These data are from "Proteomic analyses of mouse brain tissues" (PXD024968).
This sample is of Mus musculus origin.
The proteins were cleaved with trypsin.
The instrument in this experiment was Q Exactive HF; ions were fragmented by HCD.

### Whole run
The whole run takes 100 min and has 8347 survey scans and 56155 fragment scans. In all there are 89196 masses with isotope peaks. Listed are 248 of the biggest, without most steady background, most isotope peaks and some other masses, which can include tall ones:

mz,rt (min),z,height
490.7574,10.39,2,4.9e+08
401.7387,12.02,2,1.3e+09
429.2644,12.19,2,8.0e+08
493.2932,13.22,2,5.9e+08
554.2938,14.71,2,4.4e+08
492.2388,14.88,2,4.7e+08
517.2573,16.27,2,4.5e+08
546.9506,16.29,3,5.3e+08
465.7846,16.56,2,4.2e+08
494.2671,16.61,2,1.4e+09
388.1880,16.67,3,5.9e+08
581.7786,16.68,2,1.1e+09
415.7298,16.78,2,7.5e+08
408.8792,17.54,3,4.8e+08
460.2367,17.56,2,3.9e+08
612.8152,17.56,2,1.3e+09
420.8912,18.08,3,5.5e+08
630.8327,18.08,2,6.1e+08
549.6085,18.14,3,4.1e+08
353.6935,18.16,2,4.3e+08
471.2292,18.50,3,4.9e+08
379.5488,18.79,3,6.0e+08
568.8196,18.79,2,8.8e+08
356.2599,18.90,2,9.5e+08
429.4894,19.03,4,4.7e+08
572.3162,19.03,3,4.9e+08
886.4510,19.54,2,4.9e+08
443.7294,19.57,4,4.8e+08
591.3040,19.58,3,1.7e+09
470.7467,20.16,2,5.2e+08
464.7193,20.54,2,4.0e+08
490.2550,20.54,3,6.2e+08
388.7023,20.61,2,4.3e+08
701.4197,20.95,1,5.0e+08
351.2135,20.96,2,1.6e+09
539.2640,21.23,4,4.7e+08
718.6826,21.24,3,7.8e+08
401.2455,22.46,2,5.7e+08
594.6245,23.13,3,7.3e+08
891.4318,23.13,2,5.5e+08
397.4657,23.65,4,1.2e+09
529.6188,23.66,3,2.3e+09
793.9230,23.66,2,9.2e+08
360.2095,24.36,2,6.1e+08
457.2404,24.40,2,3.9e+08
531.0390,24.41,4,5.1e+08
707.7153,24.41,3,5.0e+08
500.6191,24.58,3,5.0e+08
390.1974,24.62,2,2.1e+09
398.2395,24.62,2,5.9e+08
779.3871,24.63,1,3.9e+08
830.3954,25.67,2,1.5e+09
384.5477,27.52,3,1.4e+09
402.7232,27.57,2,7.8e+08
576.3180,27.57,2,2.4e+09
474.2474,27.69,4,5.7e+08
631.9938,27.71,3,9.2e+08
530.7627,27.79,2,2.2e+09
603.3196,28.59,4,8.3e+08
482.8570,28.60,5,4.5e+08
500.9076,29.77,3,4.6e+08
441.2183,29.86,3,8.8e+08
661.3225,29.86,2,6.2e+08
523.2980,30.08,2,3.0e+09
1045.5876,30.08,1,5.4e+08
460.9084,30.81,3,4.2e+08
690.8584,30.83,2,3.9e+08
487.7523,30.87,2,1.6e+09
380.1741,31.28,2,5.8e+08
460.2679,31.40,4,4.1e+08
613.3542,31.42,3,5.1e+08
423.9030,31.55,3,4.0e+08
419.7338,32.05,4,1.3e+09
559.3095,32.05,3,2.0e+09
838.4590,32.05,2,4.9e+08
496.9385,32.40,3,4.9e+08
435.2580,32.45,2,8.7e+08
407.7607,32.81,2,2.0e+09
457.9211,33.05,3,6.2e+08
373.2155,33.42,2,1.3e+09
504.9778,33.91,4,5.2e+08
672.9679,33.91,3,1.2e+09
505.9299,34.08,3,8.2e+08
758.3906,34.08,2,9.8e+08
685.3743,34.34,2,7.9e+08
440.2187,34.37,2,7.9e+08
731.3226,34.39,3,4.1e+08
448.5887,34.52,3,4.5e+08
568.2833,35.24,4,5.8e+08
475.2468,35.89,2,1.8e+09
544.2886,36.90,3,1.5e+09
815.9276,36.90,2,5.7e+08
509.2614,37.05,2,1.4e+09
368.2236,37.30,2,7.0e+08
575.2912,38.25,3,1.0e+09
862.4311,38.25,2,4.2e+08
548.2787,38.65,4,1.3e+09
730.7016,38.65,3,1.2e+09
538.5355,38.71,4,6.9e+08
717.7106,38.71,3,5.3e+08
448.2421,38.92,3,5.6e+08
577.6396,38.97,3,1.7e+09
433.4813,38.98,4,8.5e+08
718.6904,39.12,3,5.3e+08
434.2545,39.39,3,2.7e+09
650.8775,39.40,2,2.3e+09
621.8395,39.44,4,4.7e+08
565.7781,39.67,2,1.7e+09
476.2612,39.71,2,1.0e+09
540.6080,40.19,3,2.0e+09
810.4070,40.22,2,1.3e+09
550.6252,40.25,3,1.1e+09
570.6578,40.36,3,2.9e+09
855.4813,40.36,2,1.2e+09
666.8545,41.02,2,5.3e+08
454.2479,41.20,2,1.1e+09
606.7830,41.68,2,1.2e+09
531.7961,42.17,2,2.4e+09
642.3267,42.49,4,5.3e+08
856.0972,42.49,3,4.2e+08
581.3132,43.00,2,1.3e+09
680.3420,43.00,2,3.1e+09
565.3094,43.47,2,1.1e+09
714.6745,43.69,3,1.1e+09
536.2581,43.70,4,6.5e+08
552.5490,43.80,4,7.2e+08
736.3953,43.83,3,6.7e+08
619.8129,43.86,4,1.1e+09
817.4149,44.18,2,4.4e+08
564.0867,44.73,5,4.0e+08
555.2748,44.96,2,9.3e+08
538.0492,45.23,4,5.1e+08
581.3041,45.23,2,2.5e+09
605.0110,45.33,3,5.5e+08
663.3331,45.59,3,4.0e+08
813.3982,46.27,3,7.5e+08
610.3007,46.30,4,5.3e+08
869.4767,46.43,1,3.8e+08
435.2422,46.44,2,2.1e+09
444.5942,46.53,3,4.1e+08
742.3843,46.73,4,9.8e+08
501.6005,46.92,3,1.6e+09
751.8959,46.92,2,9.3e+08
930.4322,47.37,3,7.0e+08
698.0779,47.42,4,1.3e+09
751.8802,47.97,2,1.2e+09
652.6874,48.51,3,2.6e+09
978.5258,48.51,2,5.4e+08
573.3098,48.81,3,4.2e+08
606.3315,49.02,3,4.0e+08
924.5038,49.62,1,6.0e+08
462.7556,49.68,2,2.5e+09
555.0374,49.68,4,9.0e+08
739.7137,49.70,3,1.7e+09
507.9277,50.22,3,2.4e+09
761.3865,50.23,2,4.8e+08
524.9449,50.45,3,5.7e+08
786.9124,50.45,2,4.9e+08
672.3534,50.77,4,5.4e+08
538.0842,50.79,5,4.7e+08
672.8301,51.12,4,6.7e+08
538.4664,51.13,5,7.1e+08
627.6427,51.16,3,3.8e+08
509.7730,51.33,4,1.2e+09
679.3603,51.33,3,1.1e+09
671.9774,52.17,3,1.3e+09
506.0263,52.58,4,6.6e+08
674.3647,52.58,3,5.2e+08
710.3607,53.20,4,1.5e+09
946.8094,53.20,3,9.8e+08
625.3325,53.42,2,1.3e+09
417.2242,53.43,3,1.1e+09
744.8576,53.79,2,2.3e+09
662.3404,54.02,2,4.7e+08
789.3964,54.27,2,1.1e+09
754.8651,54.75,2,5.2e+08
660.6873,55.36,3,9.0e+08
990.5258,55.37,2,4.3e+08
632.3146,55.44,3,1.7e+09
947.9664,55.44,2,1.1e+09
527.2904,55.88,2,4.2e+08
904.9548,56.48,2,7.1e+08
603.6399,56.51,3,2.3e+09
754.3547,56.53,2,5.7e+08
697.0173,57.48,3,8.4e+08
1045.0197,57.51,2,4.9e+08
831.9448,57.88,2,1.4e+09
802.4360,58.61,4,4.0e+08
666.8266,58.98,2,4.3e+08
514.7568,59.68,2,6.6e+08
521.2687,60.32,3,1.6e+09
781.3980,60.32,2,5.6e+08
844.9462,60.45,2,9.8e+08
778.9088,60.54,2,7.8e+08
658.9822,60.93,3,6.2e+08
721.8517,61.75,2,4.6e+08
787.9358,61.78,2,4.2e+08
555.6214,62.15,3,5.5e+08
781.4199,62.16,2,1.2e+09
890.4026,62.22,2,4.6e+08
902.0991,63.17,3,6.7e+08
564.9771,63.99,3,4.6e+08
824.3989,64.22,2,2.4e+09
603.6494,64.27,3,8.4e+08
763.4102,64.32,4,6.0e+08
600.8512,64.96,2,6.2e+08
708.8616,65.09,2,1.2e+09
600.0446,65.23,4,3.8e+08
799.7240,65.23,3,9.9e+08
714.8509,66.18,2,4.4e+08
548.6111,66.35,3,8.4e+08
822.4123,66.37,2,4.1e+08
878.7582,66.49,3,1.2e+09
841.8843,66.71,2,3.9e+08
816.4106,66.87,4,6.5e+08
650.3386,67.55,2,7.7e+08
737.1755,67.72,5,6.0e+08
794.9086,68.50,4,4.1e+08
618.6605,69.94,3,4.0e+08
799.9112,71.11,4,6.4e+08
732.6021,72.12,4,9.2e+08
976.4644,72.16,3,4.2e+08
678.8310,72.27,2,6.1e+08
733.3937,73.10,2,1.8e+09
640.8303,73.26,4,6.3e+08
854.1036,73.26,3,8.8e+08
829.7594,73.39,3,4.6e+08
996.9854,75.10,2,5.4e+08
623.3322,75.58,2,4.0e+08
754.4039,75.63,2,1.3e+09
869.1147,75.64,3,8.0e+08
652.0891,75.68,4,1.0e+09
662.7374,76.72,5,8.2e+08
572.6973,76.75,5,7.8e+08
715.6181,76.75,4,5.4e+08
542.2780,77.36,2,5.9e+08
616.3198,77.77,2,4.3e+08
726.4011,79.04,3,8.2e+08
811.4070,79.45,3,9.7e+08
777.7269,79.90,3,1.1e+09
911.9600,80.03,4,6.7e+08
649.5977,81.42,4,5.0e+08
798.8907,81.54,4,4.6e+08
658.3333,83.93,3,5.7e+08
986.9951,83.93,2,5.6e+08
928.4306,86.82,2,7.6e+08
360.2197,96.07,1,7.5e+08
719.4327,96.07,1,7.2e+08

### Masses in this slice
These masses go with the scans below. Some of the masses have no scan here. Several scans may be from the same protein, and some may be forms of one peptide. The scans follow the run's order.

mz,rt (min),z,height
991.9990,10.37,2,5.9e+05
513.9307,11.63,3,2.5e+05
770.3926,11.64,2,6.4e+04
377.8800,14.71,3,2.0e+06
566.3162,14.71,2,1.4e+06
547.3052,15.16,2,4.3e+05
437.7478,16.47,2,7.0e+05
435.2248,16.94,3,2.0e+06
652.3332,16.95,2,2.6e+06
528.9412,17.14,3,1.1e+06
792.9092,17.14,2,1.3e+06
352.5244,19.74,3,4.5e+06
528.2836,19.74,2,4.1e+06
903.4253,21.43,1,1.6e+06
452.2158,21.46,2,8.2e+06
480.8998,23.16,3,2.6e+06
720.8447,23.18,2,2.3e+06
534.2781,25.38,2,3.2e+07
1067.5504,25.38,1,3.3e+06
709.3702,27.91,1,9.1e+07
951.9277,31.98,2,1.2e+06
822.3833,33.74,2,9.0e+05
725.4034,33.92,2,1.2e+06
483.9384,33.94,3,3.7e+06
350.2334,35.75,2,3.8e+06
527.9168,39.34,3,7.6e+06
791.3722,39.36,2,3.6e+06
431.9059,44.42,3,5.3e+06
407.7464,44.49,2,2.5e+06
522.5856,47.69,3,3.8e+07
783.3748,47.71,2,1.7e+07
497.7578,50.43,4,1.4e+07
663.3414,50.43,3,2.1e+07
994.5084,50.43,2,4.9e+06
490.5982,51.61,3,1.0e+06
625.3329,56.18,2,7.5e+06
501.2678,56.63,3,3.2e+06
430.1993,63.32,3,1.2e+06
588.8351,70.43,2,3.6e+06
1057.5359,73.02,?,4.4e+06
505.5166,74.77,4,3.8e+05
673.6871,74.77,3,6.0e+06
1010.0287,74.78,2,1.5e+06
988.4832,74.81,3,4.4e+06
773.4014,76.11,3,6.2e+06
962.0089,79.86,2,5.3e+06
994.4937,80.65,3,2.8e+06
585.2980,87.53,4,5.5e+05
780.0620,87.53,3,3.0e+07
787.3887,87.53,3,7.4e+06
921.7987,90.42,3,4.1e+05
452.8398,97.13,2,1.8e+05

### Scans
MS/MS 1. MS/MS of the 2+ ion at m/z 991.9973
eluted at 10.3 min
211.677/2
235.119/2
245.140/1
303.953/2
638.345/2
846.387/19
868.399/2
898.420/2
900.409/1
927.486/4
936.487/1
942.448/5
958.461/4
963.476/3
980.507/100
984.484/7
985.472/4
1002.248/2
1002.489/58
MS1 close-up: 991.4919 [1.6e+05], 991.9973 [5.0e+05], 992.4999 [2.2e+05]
Candidate: unknown

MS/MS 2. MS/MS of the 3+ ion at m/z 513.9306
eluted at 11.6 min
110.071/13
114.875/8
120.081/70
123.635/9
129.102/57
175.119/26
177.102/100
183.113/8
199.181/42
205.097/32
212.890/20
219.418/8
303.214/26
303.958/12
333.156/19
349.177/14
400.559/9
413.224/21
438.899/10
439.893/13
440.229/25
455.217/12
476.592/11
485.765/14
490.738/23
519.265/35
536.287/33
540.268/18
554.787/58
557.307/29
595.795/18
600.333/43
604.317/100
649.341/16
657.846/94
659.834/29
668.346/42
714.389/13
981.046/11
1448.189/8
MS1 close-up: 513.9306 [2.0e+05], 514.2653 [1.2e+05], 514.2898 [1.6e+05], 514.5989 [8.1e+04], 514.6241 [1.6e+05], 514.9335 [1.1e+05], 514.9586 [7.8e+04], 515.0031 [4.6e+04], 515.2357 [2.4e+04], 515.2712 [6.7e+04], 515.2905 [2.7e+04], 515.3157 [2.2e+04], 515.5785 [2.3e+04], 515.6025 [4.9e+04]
Candidate: GFQVAPDRHNDRK [99%]
Peak identities: [(604.317, "y10++"), (177.102, "a2"), (120.081, "F immonium"), (554.787, "y9++"), (129.102, "y1-H2O"), (668.346, "y11++"), (519.265, "y8++"), (205.097, "b2"), (659.834, "y11-NH3++"), (303.214, "y2"), (413.224, "y6++"), (333.156, "b3"), (110.071, "H immonium")]

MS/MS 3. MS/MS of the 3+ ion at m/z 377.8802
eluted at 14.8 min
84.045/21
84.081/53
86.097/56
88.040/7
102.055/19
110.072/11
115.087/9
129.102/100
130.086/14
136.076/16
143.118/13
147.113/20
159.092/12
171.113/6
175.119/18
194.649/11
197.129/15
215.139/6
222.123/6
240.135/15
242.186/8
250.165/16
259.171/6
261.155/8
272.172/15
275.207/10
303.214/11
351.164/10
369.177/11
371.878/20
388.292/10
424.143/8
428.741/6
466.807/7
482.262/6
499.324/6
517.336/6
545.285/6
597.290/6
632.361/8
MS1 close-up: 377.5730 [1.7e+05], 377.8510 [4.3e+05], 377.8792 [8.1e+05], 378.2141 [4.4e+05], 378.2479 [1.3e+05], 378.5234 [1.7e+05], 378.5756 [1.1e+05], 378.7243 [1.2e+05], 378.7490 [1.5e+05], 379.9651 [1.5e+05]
Candidate: EKELDELKK [99%]
Peak identities: [(129.102, "y1-H2O"), (86.097, "L/I immonium"), (84.081, "K-NH3 immonium"), (84.045, "E-H2O immonium"), (147.113, "y1"), (371.878, "precursor-H2O+++"), (102.055, "a1"), (250.165, "y4-H2O++"), (240.135, "b2-H2O"), (130.086, "y1-NH3"), (369.177, "b3-H2O"), (194.649, "y3++"), (275.207, "y2"), (388.292, "y3"), (242.186, "internal LK"), (632.361, "y5"), (88.040, "D immonium"), (259.171, "y4++"), (499.324, "y4-H2O"), (597.290, "b5-H2O"), (517.336, "y4"), (428.741, "y7-H2O++"), (482.262, "b4-H2O")]

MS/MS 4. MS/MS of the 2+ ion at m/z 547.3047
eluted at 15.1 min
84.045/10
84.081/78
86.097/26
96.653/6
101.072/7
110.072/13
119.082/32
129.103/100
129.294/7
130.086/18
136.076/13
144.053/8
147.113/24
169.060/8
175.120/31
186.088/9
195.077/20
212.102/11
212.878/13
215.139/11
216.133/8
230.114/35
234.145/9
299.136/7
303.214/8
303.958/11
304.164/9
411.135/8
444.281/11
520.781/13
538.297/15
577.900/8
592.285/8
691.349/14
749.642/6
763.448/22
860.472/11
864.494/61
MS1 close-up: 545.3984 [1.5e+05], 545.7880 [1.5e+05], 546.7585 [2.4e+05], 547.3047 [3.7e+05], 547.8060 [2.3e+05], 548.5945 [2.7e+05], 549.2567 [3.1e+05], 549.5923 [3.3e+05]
Candidate: TQTYRPLSK [99%]
Peak identities: [(129.103, "y1-H2O"), (84.081, "K-NH3 immonium"), (864.494, "y7"), (230.114, "b2"), (86.097, "L/I immonium"), (147.113, "y1"), (763.448, "y6"), (130.086, "y1-NH3"), (538.297, "precursor-H2O++"), (136.076, "Y immonium"), (444.281, "y4"), (212.102, "b2-H2O"), (860.472, "b7"), (84.045, "Q-NH3 immonium"), (234.145, "y2"), (216.133, "y2-H2O"), (101.072, "Q immonium")]

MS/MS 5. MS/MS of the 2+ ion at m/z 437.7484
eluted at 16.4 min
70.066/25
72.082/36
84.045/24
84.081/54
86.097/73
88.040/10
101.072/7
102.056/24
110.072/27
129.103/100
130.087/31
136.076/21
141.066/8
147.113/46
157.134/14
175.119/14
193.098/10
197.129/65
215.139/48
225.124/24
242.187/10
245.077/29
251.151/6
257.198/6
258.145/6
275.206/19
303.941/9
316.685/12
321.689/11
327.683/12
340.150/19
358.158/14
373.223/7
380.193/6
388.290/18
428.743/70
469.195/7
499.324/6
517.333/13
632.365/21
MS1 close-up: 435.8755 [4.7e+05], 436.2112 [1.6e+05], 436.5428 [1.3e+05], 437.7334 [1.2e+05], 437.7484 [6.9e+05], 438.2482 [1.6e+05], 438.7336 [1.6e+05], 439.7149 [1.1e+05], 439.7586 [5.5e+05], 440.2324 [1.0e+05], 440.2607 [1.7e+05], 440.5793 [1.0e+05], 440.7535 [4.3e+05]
Relative to scan 3, the neutral mass is about 257.14 Da lighter. Shared peaks include scan 3's y1, y2, y3, y4 and y5.
Candidate: ELDELKK [99%]
Peak identities: [(129.103, "y1-H2O"), (86.097, "L/I immonium"), (428.743, "precursor-H2O++"), (84.081, "K-NH3 immonium"), (215.139, "a2"), (147.113, "y1"), (130.087, "y1-NH3"), (245.077, "internal DE"), (84.045, "E-H2O immonium"), (102.056, "a1"), (225.124, "b2-H2O"), (632.365, "y5"), (340.150, "b3-H2O"), (275.206, "y2"), (388.290, "y3"), (358.158, "b3"), (517.333, "y4"), (316.685, "y5++"), (88.040, "D immonium"), (242.187, "internal LK"), (469.195, "b4-H2O"), (373.223, "y6++"), (257.198, "y2-H2O"), (499.324, "y4-H2O")]

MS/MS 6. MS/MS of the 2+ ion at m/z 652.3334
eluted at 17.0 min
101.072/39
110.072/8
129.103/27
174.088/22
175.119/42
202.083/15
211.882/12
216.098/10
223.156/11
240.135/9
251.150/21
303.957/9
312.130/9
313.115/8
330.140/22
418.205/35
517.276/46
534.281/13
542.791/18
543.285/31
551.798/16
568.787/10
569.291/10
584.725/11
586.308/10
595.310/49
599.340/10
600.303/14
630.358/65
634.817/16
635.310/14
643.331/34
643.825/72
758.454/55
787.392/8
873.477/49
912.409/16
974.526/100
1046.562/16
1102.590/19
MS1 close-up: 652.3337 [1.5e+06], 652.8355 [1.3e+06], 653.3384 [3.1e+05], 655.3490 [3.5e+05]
Candidate: NSQTDKLVNER [99%]
Peak identities: [(974.526, "y8"), (643.825, "precursor-NH3++"), (630.358, "y5"), (758.454, "y6"), (595.310, "y10++"), (873.477, "y7"), (517.276, "y4"), (175.119, "y1"), (101.072, "Q immonium"), (418.205, "y3"), (643.331, "precursor-H2O++"), (543.285, "y9-NH3++"), (174.088, "a2"), (330.140, "b3"), (1102.590, "y9"), (542.791, "y9-H2O++"), (551.798, "y9++"), (202.083, "b2"), (216.098, "internal SQ"), (586.308, "y10-H2O++"), (312.130, "b3-H2O"), (787.392, "b7"), (313.115, "b3-NH3")]

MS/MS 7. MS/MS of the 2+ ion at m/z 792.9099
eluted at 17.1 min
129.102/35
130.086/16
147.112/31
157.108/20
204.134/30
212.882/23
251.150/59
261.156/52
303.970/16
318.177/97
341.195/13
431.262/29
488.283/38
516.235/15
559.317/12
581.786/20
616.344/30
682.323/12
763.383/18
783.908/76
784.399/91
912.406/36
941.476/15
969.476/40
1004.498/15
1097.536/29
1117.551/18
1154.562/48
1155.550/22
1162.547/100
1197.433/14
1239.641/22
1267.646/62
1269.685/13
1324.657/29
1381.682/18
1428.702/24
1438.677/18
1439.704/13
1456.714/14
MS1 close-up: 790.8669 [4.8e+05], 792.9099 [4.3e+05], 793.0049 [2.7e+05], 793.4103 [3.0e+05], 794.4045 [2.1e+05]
Candidate: RPITGGSGGGEGAGLGGGK [99%]
Peak identities: [(318.177, "y4"), (784.399, "precursor-NH3++"), (783.908, "precursor-H2O++"), (1267.646, "b15"), (261.156, "y3"), (1154.562, "b14"), (969.476, "b11"), (488.283, "y6"), (129.102, "y1-H2O"), (147.112, "y1"), (204.134, "y2"), (616.344, "y8"), (1324.657, "b16"), (431.262, "y5"), (1097.536, "b13"), (1428.702, "y18"), (1239.641, "a15"), (1381.682, "b17"), (130.086, "y1-NH3"), (941.476, "a11"), (559.317, "y7")]

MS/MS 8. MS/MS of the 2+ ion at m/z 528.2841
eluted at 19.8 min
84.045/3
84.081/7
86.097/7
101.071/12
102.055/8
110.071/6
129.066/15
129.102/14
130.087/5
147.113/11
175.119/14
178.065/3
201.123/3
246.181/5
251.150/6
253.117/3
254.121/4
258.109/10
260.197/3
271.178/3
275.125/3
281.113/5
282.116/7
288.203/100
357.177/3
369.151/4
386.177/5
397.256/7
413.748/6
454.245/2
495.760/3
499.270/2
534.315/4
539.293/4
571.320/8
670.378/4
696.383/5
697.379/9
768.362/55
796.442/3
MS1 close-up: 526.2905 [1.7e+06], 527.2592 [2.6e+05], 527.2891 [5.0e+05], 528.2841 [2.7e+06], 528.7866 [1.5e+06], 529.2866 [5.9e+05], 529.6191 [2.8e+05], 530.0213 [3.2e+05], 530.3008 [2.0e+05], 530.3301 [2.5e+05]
Candidate: GGDRVPADLR [90%] / GGDRVPADIR [10%]
Peak identities for the leading candidate: [(288.203, "y2"), (768.362, "b8"), (175.119, "y1"), (571.320, "y5"), (86.097, "L/I immonium"), (413.748, "y7++"), (386.177, "b4"), (369.151, "b4-NH3"), (271.178, "y2-NH3")]

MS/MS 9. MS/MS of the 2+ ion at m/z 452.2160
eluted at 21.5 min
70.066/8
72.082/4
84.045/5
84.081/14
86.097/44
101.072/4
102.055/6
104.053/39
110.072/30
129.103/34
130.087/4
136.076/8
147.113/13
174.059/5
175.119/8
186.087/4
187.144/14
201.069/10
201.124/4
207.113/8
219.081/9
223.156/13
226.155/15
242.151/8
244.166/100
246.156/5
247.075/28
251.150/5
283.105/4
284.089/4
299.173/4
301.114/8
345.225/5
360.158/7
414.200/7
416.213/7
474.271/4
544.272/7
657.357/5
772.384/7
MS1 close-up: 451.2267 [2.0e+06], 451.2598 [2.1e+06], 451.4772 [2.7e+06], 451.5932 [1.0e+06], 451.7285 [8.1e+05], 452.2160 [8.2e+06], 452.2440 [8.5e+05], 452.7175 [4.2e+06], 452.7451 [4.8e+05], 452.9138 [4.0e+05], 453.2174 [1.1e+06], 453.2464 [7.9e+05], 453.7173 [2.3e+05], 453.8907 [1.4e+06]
Candidate: MDIQGDPK [99%]
Peak identities: [(244.166, "y2"), (86.097, "L/I immonium"), (104.053, "M immonium"), (129.103, "y1-H2O"), (247.075, "b2"), (226.155, "y2-H2O"), (84.081, "K-NH3 immonium"), (147.113, "y1"), (219.081, "a2"), (242.151, "internal IQ"), (301.114, "internal QGD"), (70.066, "P immonium"), (360.158, "b3"), (772.384, "y7"), (544.272, "y5"), (414.200, "internal DIQG"), (416.213, "y4"), (657.357, "y6"), (84.045, "Q-NH3 immonium"), (186.087, "internal QG"), (130.087, "y1-NH3"), (299.173, "internal IQG"), (101.072, "Q immonium")]

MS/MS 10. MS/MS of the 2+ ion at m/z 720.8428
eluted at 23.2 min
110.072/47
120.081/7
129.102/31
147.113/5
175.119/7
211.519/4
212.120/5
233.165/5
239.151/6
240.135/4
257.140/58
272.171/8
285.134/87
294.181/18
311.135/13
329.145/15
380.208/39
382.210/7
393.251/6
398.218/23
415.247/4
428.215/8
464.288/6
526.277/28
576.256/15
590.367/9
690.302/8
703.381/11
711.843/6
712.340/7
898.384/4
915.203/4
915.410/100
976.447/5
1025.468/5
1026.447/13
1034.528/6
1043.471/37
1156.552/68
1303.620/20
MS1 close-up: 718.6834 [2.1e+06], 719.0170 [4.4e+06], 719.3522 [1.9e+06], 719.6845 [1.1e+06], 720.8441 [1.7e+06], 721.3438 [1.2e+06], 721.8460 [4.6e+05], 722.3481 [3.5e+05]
Candidate: HFIQPQNPC(cam)GSR [99%]
Peak identities: [(915.410, "y8"), (285.134, "b2"), (1156.552, "y10"), (257.140, "a2"), (110.072, "H immonium"), (380.208, "b3-H2O"), (1043.471, "y9"), (526.277, "b4"), (398.218, "b3"), (1303.620, "y11"), (576.256, "y5"), (1026.447, "y9-NH3"), (690.302, "y6"), (175.119, "y1"), (712.340, "precursor-H2O++ M+1"), (120.081, "F immonium"), (711.843, "precursor-H2O++"), (898.384, "y8-NH3")]

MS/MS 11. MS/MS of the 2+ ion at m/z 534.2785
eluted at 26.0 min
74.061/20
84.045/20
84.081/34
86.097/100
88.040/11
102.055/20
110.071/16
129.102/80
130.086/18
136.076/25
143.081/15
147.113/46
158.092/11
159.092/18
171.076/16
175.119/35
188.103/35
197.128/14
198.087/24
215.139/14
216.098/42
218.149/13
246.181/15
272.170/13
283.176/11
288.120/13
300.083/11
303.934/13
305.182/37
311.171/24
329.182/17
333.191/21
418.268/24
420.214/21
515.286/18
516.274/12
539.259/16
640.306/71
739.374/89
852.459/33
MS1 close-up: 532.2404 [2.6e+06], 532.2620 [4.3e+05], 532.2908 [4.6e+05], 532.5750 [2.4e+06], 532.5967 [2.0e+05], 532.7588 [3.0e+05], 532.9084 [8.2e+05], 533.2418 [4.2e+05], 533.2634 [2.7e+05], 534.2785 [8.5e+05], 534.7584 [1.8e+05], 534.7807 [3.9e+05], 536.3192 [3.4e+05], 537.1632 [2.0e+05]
Candidate: NTIVTSYNR [99%]
Peak identities: [(86.097, "L/I immonium"), (739.374, "y6"), (640.306, "y5"), (216.098, "b2"), (175.119, "y1"), (188.103, "a2"), (852.459, "y7"), (136.076, "Y immonium"), (311.171, "b3-H2O"), (198.087, "b2-H2O"), (74.061, "T immonium"), (329.182, "b3"), (539.259, "y4"), (215.139, "internal TI"), (197.128, "internal TI-H2O"), (158.092, "y1-NH3")]

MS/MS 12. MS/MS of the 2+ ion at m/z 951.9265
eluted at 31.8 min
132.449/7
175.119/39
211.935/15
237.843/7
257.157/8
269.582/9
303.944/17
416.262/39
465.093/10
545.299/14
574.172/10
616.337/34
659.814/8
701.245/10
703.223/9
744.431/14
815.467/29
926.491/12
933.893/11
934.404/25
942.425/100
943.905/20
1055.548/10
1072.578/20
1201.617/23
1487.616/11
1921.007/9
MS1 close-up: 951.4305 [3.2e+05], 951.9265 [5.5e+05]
Candidate: not identified

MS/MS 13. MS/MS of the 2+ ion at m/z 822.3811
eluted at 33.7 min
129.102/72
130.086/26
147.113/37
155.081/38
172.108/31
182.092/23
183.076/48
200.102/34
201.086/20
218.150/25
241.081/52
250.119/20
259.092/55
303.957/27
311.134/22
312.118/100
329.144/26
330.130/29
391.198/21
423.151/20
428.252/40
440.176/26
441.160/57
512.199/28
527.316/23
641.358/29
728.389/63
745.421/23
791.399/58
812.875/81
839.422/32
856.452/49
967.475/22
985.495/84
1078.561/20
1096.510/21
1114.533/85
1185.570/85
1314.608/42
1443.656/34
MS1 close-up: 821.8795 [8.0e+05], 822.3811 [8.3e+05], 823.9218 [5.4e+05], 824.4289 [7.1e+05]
Candidate: no reliable match

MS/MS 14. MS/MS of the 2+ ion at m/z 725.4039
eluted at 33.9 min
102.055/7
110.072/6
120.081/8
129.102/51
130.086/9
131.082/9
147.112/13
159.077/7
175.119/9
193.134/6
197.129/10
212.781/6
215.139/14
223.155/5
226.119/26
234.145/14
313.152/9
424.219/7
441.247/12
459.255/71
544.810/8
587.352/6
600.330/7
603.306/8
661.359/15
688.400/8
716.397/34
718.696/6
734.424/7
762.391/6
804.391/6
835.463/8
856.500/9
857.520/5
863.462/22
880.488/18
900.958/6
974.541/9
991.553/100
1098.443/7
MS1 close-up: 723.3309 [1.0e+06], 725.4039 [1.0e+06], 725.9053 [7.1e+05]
Candidate: RAPMFIFKPQSK [99%]
Peak identities: [(991.553, "b8"), (459.255, "y4"), (129.102, "y1-H2O"), (716.397, "b6"), (226.119, "internal PQ"), (863.462, "b7"), (234.145, "y2"), (147.112, "y1"), (441.247, "y4-H2O"), (313.152, "internal PQS"), (974.541, "b8-NH3"), (130.086, "y1-NH3"), (544.810, "b9++"), (835.463, "a7"), (120.081, "F immonium"), (603.306, "b5"), (688.400, "a6"), (734.424, "y6"), (600.330, "b10-NH3++"), (587.352, "y5")]

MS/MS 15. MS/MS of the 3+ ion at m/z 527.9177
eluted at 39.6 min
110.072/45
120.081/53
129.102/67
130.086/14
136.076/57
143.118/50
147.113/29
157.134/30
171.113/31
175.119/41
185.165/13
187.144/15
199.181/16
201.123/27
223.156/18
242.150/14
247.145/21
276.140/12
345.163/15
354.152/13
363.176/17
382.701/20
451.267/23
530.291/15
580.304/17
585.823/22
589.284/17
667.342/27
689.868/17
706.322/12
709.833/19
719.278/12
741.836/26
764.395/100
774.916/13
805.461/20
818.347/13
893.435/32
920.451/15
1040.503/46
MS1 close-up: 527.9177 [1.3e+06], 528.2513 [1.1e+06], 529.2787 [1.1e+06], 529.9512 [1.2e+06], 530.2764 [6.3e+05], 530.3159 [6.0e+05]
Candidate: VAM(ox)SHFEPSEYIR [99%]
Peak identities: [(764.395, "y6"), (136.076, "Y immonium"), (120.081, "F immonium"), (143.118, "a2"), (1040.503, "y8"), (110.072, "H immonium"), (175.119, "y1"), (893.435, "y7"), (171.113, "b2"), (667.342, "y5"), (741.836, "y12++"), (451.267, "y3"), (382.701, "y6++"), (589.284, "y9++"), (580.304, "y4"), (818.347, "b7"), (706.322, "y11++")]

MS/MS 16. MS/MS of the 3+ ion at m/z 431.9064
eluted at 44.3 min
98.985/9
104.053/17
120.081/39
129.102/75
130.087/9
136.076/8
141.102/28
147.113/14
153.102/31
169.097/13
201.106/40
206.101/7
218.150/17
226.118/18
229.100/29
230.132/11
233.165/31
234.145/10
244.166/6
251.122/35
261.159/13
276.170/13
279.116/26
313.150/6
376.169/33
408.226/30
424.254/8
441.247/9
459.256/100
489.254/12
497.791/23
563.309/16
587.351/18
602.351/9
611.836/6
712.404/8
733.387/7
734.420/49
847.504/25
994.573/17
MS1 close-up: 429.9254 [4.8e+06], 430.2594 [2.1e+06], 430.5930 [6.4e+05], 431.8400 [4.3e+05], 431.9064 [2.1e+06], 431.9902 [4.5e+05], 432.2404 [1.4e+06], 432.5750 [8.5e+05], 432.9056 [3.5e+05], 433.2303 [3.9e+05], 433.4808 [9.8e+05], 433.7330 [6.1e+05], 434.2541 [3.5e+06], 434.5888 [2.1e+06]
Relative to scan 14, the neutral mass is about 156.10 Da lighter. Shared peaks include that scan's y1, y2, y4, y5 and y6.
Candidate: APMFIFKPQSK [99%]
Peak identities: [(459.256, "y4"), (129.102, "y1-H2O"), (734.420, "y6"), (201.106, "internal PM-CO"), (120.081, "F immonium"), (251.122, "internal MF-CO"), (376.169, "internal PMF"), (233.165, "internal FI-CO"), (408.226, "y10+++"), (229.100, "internal PM"), (141.102, "a2"), (279.116, "internal MF"), (847.504, "y7"), (497.791, "y8++"), (587.351, "y5"), (226.118, "internal PQ"), (104.053, "M immonium"), (994.573, "y8"), (563.309, "y9++"), (147.113, "y1"), (276.170, "internal FK"), (169.097, "b2"), (261.159, "internal FI"), (489.254, "internal PMFI"), (230.132, "y4++"), (234.145, "y2"), (441.247, "y4-H2O"), (130.087, "y1-NH3"), (424.254, "y7++"), (611.836, "y10++"), (313.150, "internal PQS")]

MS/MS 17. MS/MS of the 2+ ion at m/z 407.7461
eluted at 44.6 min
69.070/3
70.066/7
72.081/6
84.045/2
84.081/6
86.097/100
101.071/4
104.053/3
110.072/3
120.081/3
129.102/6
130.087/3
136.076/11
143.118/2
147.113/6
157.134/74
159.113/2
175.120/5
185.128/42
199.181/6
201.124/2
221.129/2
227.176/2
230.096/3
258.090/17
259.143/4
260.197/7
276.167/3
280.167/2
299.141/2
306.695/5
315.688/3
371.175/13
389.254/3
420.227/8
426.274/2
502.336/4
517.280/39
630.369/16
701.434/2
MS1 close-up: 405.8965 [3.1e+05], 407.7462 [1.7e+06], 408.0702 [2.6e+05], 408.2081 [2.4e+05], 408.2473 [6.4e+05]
Candidate: AIIPC(cam)IK [80%] / AILPC(cam)IK [20%]
Peak identities for the leading candidate: [(86.097, "L/I immonium"), (157.134, "a2"), (185.128, "b2"), (517.280, "y4"), (258.090, "internal PC(cam)"), (630.369, "y5"), (371.175, "internal IPC(cam)"), (420.227, "y3"), (70.066, "P immonium"), (260.197, "y2"), (129.102, "y1-H2O"), (147.113, "y1"), (199.181, "internal II-CO"), (84.081, "K-NH3 immonium"), (259.143, "y4++"), (230.096, "internal PC(cam)-CO"), (315.688, "y5++"), (130.087, "y1-NH3"), (227.176, "internal II")]

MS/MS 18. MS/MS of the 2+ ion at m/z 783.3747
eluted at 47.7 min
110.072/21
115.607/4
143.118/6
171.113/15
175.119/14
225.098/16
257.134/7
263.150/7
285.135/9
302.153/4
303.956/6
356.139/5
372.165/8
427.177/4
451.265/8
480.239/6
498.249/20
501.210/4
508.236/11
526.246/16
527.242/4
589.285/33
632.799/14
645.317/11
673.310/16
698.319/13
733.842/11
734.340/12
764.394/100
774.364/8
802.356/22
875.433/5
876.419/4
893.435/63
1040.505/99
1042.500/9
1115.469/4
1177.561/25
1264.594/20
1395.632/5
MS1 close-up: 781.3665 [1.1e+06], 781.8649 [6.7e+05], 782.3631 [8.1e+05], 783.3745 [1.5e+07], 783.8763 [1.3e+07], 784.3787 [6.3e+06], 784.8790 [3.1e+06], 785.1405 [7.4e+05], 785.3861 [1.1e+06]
Compared with scan 15, the neutral mass is about 16.00 Da lighter. Recurring here: scan 15's b2, y1, y3, y6, y7, y8 and y9++. Shifted by that mass, divided by the ion's charge: that scan's b7 to 802.356, y11++ to 698.319, y12++ to 733.842.
Candidate: VAMSHFEPSEYIR [99%]
Peak identities: [(764.394, "y6"), (1040.505, "y8"), (893.435, "y7"), (589.285, "y9++"), (1177.561, "y9"), (802.356, "b7"), (110.072, "H immonium"), (498.249, "a5"), (1264.594, "y10"), (526.246, "b5"), (673.310, "b6"), (225.098, "internal SH"), (171.113, "b2"), (175.119, "y1"), (632.799, "y10++"), (698.319, "y11++"), (734.340, "y12++ M+1"), (508.236, "b5-H2O"), (733.842, "y12++"), (645.317, "a6"), (285.135, "internal HF"), (451.265, "y3"), (774.364, "precursor-H2O++"), (372.165, "internal SHF"), (143.118, "a2"), (875.433, "y7-H2O"), (1395.632, "y11"), (356.139, "internal MSH"), (302.153, "b3"), (1115.469, "b10"), (501.210, "internal SHFE"), (876.419, "y7-NH3"), (427.177, "internal AMSH")]

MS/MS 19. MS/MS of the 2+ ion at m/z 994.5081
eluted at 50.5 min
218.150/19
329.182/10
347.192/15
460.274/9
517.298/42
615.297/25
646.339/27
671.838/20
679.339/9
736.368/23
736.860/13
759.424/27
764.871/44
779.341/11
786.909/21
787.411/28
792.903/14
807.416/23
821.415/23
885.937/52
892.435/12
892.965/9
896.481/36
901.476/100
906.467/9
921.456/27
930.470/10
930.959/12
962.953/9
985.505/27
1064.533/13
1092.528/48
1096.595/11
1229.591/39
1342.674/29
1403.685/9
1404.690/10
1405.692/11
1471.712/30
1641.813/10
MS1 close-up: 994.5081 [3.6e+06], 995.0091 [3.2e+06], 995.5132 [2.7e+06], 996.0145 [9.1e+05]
Candidate: ADSGRYELTVHLEGLEAK [99%]
Peak identities: [(901.476, "y16++"), (885.937, "b16++"), (1092.528, "b10"), (764.871, "b14++"), (517.298, "y5"), (1229.591, "b11"), (896.481, "y8"), (1471.712, "b13"), (1342.674, "b12"), (759.424, "y7"), (646.339, "y6"), (985.505, "precursor-H2O++"), (921.456, "b17++"), (615.297, "b11++"), (736.368, "b13++"), (821.415, "b15++"), (671.838, "b12++"), (218.150, "y2"), (347.192, "y3"), (1064.533, "a10"), (1096.595, "y10"), (329.182, "y3-H2O"), (1641.813, "b15"), (460.274, "y4"), (892.965, "y16-NH3++")]

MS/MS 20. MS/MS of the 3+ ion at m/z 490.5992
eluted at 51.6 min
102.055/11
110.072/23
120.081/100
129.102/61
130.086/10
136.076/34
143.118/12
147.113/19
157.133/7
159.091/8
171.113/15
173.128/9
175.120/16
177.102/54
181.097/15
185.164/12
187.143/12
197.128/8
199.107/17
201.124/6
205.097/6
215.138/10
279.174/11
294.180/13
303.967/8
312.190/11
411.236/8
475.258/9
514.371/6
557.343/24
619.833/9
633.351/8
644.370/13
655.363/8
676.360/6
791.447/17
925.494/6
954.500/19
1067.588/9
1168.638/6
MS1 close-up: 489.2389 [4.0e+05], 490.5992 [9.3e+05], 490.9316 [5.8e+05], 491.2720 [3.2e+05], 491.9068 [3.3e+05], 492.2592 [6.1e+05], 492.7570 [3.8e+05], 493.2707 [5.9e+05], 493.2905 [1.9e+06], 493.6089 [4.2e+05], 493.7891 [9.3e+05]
Candidate: GFPTIYFSPANKK [99%]
Peak identities: [(120.081, "F immonium"), (129.102, "y1-H2O"), (177.102, "a2"), (136.076, "Y immonium"), (557.343, "y5"), (954.500, "y8"), (147.113, "y1"), (199.107, "internal PT"), (791.447, "y7"), (181.097, "internal PT-H2O"), (171.113, "internal PT-CO"), (644.370, "y6"), (294.180, "internal PTI-H2O"), (187.143, "internal TI-CO"), (312.190, "internal PTI"), (279.174, "y5++"), (130.086, "y1-NH3"), (215.138, "internal TI"), (1067.588, "y9"), (475.258, "internal PTIY"), (411.236, "internal PANK"), (633.351, "y11++"), (197.128, "internal TI-H2O"), (1168.638, "y10"), (205.097, "b2")]

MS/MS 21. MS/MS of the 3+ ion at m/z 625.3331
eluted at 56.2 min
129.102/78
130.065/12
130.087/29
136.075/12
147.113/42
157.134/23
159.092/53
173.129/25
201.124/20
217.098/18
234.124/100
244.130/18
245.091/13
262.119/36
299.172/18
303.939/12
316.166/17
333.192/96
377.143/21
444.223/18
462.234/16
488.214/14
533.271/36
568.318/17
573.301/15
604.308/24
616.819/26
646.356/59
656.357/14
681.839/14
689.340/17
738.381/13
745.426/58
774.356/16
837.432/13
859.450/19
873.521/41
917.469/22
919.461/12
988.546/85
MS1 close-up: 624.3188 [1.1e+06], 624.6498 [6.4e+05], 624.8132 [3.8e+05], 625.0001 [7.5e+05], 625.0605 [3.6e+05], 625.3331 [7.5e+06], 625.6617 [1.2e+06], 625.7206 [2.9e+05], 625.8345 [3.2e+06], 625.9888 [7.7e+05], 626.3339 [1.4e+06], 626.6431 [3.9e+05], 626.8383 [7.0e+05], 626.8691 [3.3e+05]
Candidate: AINVLGEASVDC(cam)RLEVK selected as M+1 [90%]
Peak identities: [(129.102, "y1-H2O"), (147.113, "y1"), (130.087, "y1-NH3"), (157.134, "a2"), (299.172, "b3"), (681.839, "y12++"), (738.381, "y13++"), (919.461, "y7")]

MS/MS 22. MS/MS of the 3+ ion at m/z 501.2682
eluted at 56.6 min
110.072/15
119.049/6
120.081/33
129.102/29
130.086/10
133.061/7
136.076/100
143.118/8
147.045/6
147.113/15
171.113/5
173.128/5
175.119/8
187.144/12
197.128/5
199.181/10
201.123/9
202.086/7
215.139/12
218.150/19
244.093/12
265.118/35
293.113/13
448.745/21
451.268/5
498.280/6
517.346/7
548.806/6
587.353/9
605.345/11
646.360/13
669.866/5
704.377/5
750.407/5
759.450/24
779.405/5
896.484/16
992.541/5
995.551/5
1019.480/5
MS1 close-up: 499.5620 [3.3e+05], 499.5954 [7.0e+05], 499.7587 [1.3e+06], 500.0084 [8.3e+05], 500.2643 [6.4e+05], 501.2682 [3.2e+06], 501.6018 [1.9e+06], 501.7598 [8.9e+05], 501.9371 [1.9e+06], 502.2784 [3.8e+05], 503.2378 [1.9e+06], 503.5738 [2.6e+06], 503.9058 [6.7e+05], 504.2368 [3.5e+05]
Candidate: YELTVHLEGLEAK [99%]
Peak identities: [(136.076, "Y immonium"), (265.118, "a2"), (129.102, "y1-H2O"), (448.745, "y8++"), (218.150, "y2"), (896.484, "y8"), (110.072, "H immonium"), (147.113, "y1"), (293.113, "b2"), (215.139, "internal LT"), (187.144, "internal LT-CO"), (605.345, "y11++"), (130.086, "y1-NH3"), (201.123, "y2-NH3"), (143.118, "internal GL-CO"), (498.280, "y9++"), (548.806, "y10++"), (197.128, "internal LT-H2O"), (171.113, "internal GL"), (995.551, "y9"), (669.866, "y12++"), (451.268, "internal LTVH")]

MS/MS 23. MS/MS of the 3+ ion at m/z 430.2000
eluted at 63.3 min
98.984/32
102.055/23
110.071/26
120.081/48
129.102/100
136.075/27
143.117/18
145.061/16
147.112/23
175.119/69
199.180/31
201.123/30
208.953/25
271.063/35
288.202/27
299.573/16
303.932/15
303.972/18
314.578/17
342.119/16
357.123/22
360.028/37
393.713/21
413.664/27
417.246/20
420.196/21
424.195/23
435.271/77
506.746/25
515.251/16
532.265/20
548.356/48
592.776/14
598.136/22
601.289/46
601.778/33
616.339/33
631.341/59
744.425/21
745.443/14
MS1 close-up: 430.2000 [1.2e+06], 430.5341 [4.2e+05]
Candidate: SGDQDSILFIR and a calcium ion in place of two protons (+37.947 Da), position not fixed by the fragments [90%]
Peak identities: [(435.271, "y3"), (175.119, "y1"), (120.081, "F immonium"), (548.356, "y4"), (288.202, "y2"), (506.746, "y8-NH3++"), (424.195, "precursor-H2O+++"), (145.061, "b2"), (515.251, "y8++")]

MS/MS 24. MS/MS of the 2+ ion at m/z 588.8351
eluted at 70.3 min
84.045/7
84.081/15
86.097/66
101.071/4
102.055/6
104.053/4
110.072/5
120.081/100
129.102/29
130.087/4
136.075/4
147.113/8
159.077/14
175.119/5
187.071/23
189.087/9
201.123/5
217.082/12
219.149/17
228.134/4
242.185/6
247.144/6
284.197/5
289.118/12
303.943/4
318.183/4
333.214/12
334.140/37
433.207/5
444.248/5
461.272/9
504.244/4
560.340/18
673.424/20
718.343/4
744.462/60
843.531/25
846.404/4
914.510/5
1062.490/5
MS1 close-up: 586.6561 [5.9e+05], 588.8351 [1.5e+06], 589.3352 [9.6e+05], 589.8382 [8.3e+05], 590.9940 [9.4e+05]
Candidate: DAFVAIVQSVK [99%]
Peak identities: [(120.081, "F immonium"), (86.097, "L/I immonium"), (744.462, "y7"), (334.140, "b3"), (129.102, "y1-H2O"), (843.531, "y8"), (187.071, "b2"), (673.424, "y6"), (560.340, "y5"), (219.149, "internal FV-CO"), (84.081, "K-NH3 immonium"), (159.077, "a2"), (333.214, "y3"), (461.272, "y4"), (147.113, "y1"), (84.045, "Q-NH3 immonium"), (247.144, "internal FV"), (444.248, "y4-NH3"), (433.207, "b4"), (284.197, "internal VAI"), (504.244, "b5"), (130.087, "y1-NH3"), (318.183, "internal AFV"), (228.134, "internal VQ"), (101.071, "Q immonium")]

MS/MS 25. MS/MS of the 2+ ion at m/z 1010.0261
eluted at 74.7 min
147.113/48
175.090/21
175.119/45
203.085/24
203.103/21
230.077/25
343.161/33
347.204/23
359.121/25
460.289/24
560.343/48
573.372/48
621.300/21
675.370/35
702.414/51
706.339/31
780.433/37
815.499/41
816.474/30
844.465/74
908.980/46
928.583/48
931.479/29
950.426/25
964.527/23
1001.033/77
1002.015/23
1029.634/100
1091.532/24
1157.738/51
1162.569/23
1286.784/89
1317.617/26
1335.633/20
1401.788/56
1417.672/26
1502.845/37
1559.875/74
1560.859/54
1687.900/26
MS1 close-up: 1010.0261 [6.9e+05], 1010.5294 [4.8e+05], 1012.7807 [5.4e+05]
Candidate: AMEGAGTDEKTLIEILATR [99%]
Peak identities: [(1029.634, "y9"), (1286.784, "y11"), (1001.033, "precursor-H2O++"), (844.465, "y16++"), (1559.875, "y14"), (1401.788, "y12"), (1157.738, "y10"), (702.414, "y6"), (573.372, "y5"), (928.583, "y8"), (908.980, "y17++"), (175.119, "y1"), (815.499, "y7"), (780.433, "y14++"), (1502.845, "y13"), (1317.617, "b13"), (1687.900, "y16"), (460.289, "y4"), (203.085, "b2"), (347.204, "y3"), (175.090, "a2")]

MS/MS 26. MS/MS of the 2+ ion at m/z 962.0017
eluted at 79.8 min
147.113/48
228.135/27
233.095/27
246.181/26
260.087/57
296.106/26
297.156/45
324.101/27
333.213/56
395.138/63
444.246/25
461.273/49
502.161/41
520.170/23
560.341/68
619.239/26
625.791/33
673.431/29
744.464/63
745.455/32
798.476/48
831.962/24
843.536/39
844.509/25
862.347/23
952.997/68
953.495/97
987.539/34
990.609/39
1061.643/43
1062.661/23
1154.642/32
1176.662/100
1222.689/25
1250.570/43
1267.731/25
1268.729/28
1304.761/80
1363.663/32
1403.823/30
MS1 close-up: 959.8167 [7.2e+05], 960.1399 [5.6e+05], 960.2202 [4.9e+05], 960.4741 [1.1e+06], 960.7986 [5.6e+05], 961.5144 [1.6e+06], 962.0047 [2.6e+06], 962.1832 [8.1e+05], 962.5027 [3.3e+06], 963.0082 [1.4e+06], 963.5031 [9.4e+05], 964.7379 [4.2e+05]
Compared with scan 24, the neutral mass is about 746.33 Da heavier. Shared peaks include scan 24's y1, y3, y4, y5, y6, y7 and y8. Moved by the same mass: scan 24's b5 to 1250.570 (b12 here).
Candidate: EMSGDVKDAFVAIVQSVK [99%]
Peak identities: [(1176.662, "y11"), (953.495, "precursor-NH3++"), (1304.761, "y12"), (952.997, "precursor-H2O++"), (560.341, "y5"), (744.464, "y7"), (260.087, "internal SGD"), (333.213, "y3"), (461.273, "y4"), (147.113, "y1"), (1061.643, "y10"), (1250.570, "b12"), (502.161, "b5-H2O"), (990.609, "y9"), (843.536, "y8"), (625.791, "b12++"), (1363.663, "b13"), (1403.823, "y13"), (673.431, "y6"), (233.095, "a2"), (228.135, "internal VQ"), (246.181, "y2"), (619.239, "b6"), (444.246, "y4-NH3"), (831.962, "y16++"), (862.347, "b8"), (520.170, "b5")]

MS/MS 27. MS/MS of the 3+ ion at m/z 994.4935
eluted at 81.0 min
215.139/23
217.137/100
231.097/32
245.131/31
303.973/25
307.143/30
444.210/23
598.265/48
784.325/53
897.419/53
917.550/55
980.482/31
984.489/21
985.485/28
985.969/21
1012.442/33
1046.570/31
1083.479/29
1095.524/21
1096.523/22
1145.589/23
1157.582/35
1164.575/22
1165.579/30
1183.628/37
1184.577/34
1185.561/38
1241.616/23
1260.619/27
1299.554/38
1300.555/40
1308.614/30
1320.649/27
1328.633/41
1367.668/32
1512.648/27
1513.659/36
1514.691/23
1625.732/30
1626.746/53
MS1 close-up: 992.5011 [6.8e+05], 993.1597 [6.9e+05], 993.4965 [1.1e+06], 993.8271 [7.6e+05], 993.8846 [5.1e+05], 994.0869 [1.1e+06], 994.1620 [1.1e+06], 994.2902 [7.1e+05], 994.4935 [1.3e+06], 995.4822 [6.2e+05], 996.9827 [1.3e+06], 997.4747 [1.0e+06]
Candidate: LPLM(ox)IFANWRGFSGGMKDMYEQMLK selected as M+2 [25%] / LPLMIFANWRGFSGGM(ox)KDMYEQMLK selected as M+2 [10%] / LPLMIFANWRGFSGGMKDM(ox)YEQMLK selected as M+2 [5%]
Peak identities for the leading candidate: [(1328.633, "y22++"), (1300.555, "y10-NH3 M+1"), (1185.561, "y9"), (1299.554, "y10-NH3")]

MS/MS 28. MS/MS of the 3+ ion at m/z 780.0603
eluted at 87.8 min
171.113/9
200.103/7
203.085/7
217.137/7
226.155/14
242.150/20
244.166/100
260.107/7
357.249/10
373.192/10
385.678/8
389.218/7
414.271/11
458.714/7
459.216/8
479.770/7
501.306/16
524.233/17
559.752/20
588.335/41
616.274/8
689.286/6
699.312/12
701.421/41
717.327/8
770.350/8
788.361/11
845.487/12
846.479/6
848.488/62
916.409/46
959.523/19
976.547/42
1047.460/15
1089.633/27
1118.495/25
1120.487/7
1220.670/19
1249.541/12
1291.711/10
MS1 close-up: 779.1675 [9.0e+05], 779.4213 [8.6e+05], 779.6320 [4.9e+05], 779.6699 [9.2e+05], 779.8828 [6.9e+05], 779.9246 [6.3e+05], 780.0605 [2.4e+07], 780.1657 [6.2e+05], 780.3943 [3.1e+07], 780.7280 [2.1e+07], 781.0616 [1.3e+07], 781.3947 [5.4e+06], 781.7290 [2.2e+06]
Candidate: VAMQDATAQMAMLQFISSGLPK [99%]
Peak identities: [(244.166, "y2"), (848.488, "y8"), (916.409, "b9"), (976.547, "y9"), (701.421, "y7"), (588.335, "y6"), (1089.633, "y10"), (1118.495, "b11"), (242.150, "y5-H2O++"), (1220.670, "y11"), (959.523, "y9-NH3"), (501.306, "y5"), (1047.460, "b10"), (226.155, "y2-H2O"), (1249.541, "b12"), (699.312, "b7-H2O"), (414.271, "y4"), (788.361, "b8"), (373.192, "internal MLQ"), (357.249, "y3"), (1291.711, "y12"), (171.113, "b2"), (717.327, "b7"), (616.274, "b6"), (770.350, "b8-H2O"), (260.107, "internal MQ"), (200.103, "internal AQ"), (203.085, "internal AM"), (479.770, "y9-H2O++"), (389.218, "internal LQF")]

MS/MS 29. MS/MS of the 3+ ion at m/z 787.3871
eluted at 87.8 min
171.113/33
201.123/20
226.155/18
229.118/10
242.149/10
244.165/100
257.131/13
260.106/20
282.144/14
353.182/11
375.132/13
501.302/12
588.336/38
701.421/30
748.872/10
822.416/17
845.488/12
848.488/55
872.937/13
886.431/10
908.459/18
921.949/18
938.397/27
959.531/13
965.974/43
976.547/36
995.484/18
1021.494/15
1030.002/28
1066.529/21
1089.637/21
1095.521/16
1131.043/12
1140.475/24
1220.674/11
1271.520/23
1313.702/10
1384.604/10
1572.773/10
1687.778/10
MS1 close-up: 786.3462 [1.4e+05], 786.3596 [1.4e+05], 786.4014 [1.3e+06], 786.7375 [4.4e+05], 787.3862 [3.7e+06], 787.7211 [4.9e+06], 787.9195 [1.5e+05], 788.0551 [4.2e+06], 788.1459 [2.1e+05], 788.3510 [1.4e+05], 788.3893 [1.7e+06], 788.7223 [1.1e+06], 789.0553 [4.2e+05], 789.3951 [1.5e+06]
Candidate: no peptide assigned

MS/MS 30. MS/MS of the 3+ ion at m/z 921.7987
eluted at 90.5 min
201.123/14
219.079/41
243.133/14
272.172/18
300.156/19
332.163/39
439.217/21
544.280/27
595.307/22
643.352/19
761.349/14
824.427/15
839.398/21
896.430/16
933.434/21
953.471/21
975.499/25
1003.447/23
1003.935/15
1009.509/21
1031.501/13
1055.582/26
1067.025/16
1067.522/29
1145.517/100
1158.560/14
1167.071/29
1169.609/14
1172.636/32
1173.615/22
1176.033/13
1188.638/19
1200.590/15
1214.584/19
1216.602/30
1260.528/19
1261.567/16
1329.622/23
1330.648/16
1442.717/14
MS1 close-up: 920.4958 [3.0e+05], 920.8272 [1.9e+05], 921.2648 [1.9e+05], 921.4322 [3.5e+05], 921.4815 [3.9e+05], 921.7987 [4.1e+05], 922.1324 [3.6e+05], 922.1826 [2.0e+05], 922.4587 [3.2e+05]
Candidate: SMIVSLDILPLSLVDPSAESQGQEGR and a sodium ion in place of a proton (+21.982 Da), position not fixed by the fragments [40%]
Peak identities: [(1145.517, "y11"), (219.079, "b2"), (332.163, "b3"), (1216.602, "y23++"), (1167.071, "y22++"), (1067.522, "y20++ M+1"), (839.398, "y16-NH3++"), (1009.509, "y19++"), (896.430, "y17++"), (1067.025, "y20++"), (761.349, "y7"), (1158.560, "y22-NH3++")]

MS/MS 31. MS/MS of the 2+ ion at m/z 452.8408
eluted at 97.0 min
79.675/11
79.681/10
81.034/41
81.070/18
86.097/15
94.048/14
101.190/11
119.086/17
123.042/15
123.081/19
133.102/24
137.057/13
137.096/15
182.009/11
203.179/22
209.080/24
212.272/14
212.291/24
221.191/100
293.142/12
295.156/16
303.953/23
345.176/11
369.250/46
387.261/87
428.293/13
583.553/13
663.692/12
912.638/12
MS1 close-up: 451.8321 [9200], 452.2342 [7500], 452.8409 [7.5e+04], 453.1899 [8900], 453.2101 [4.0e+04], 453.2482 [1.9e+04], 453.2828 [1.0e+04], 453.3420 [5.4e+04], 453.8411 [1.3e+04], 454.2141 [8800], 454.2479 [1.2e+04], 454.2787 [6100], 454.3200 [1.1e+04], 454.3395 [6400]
Candidate: no reliable match

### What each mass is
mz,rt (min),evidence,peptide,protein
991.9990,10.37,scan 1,unlabelled,-
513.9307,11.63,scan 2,GFQVAPDRHNDRK,Aco1
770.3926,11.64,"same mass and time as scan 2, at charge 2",GFQVAPDRHNDRK,Aco1
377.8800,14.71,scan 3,EKELDELKK,Atp1a2
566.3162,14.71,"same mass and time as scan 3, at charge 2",EKELDELKK,Atp1a2
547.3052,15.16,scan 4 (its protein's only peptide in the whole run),TQTYRPLSK,Sorbs2 (rests on one peptide)
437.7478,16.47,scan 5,ELDELKK,Atp1a2
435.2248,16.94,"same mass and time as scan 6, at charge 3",NSQTDKLVNER,Atp1a2
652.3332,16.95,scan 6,NSQTDKLVNER,Atp1a2
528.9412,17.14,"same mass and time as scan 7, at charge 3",RPITGGSGGGEGAGLGGGK,Fhl3
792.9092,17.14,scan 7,RPITGGSGGGEGAGLGGGK,Fhl3
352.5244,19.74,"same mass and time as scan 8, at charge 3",GGDRVPADLR,Atp1a2 (or a close relative)
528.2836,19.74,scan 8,GGDRVPADLR,Atp1a2 (or a close relative)
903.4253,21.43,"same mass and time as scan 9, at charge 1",MDIQGDPK,Mybph
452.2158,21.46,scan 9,MDIQGDPK,Mybph
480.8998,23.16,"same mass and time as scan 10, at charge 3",HFIQPQNPC(cam)GSR,Myot
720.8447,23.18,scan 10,HFIQPQNPC(cam)GSR,Myot
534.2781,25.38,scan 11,NTIVTSYNR,Aco2
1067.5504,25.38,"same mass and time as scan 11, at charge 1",NTIVTSYNR,Aco2
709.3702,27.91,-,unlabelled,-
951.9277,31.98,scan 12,unlabelled,-
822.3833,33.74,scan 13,unlabelled,-
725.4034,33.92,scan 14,RAPMFIFKPQSK,Myot
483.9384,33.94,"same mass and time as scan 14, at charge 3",RAPMFIFKPQSK,Myot
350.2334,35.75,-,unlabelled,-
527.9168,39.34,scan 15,VAM(ox)SHFEPSEYIR,Aco2
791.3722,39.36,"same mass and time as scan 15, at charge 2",VAM(ox)SHFEPSEYIR,Aco2
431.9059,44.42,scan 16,APMFIFKPQSK,Myot
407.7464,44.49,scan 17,AIIPC(cam)IK (I or L uncertain),Eif4a2 (or a close relative)
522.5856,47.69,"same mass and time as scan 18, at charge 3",VAMSHFEPSEYIR,Aco2
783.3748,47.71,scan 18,VAMSHFEPSEYIR,Aco2
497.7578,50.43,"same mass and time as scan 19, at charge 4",ADSGRYELTVHLEGLEAK,Mybph
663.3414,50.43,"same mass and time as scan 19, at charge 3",ADSGRYELTVHLEGLEAK,Mybph
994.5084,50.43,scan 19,ADSGRYELTVHLEGLEAK,Mybph
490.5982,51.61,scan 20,GFPTIYFSPANKK,Pdia3
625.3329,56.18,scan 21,AINVLGEASVDC(cam)RLEVK selected as M+1,Mybph
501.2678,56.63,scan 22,YELTVHLEGLEAK,Mybph
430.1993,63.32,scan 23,SGDQDSILFIR with a calcium ion in place of two protons (+37.947 Da) (unlocalised),Mybph
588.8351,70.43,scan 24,DAFVAIVQSVK,Anxa6
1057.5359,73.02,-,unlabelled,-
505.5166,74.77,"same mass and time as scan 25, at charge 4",AMEGAGTDEKTLIEILATR,Anxa6
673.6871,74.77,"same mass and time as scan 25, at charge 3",AMEGAGTDEKTLIEILATR,Anxa6
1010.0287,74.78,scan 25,AMEGAGTDEKTLIEILATR,Anxa6
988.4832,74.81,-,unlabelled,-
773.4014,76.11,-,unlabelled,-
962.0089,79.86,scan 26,EMSGDVKDAFVAIVQSVK,Anxa6
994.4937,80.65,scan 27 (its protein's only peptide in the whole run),LPLM(ox)IFANWRGFSGGMKDMYEQMLK selected as M+2 (only a guess),"Acacb, if the peptide is right (rests on one peptide)"
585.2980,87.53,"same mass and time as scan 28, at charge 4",VAMQDATAQMAMLQFISSGLPK,Aco2
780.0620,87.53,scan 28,VAMQDATAQMAMLQFISSGLPK,Aco2
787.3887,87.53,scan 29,unlabelled,-
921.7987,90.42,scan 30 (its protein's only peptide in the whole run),"SMIVSLDILPLSLVDPSAESQGQEGR plus a sodium ion in place of a proton (+21.982 Da), site not determined (only a guess)","Ttn (or a close relative), if the peptide is right (rests on one peptide)"
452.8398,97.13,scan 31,unlabelled,-

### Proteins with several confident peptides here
- Scans 3, 5, 6 and 8: 4 peptides of Sodium/potassium-transporting ATPase subunit alpha-2 (Atp1a2, Q6PIE5). These scans cover residues 27-35, 193-202 and 835-845 of its 1020 residues. 1 of the peptides could also come from a close relative.
- Scans 9, 19, 21, 22 and 23: 5 peptides of Myosin-binding protein H (Mybph, P70402). These scans cover residues 230-240, 245-262, 426-433 and 462-478 of its 483 residues.
- Scans 10, 14 and 16: 3 peptides of Myotilin (Myot, Q9JIF9). These scans cover residues 9-20 and 345-356 of its 496 residues.
- Scans 11, 15, 18 and 28: 3 peptides of Aconitate hydratase, mitochondrial (Aco2, Q99KI0). These scans cover residues 32-44, 96-117 and 466-474 of its 780 residues.
- Scans 24, 25 and 26: 3 peptides of Annexin A6 (Anxa6, P14824). These scans cover residues 447-465 and 581-598 of its 673 residues.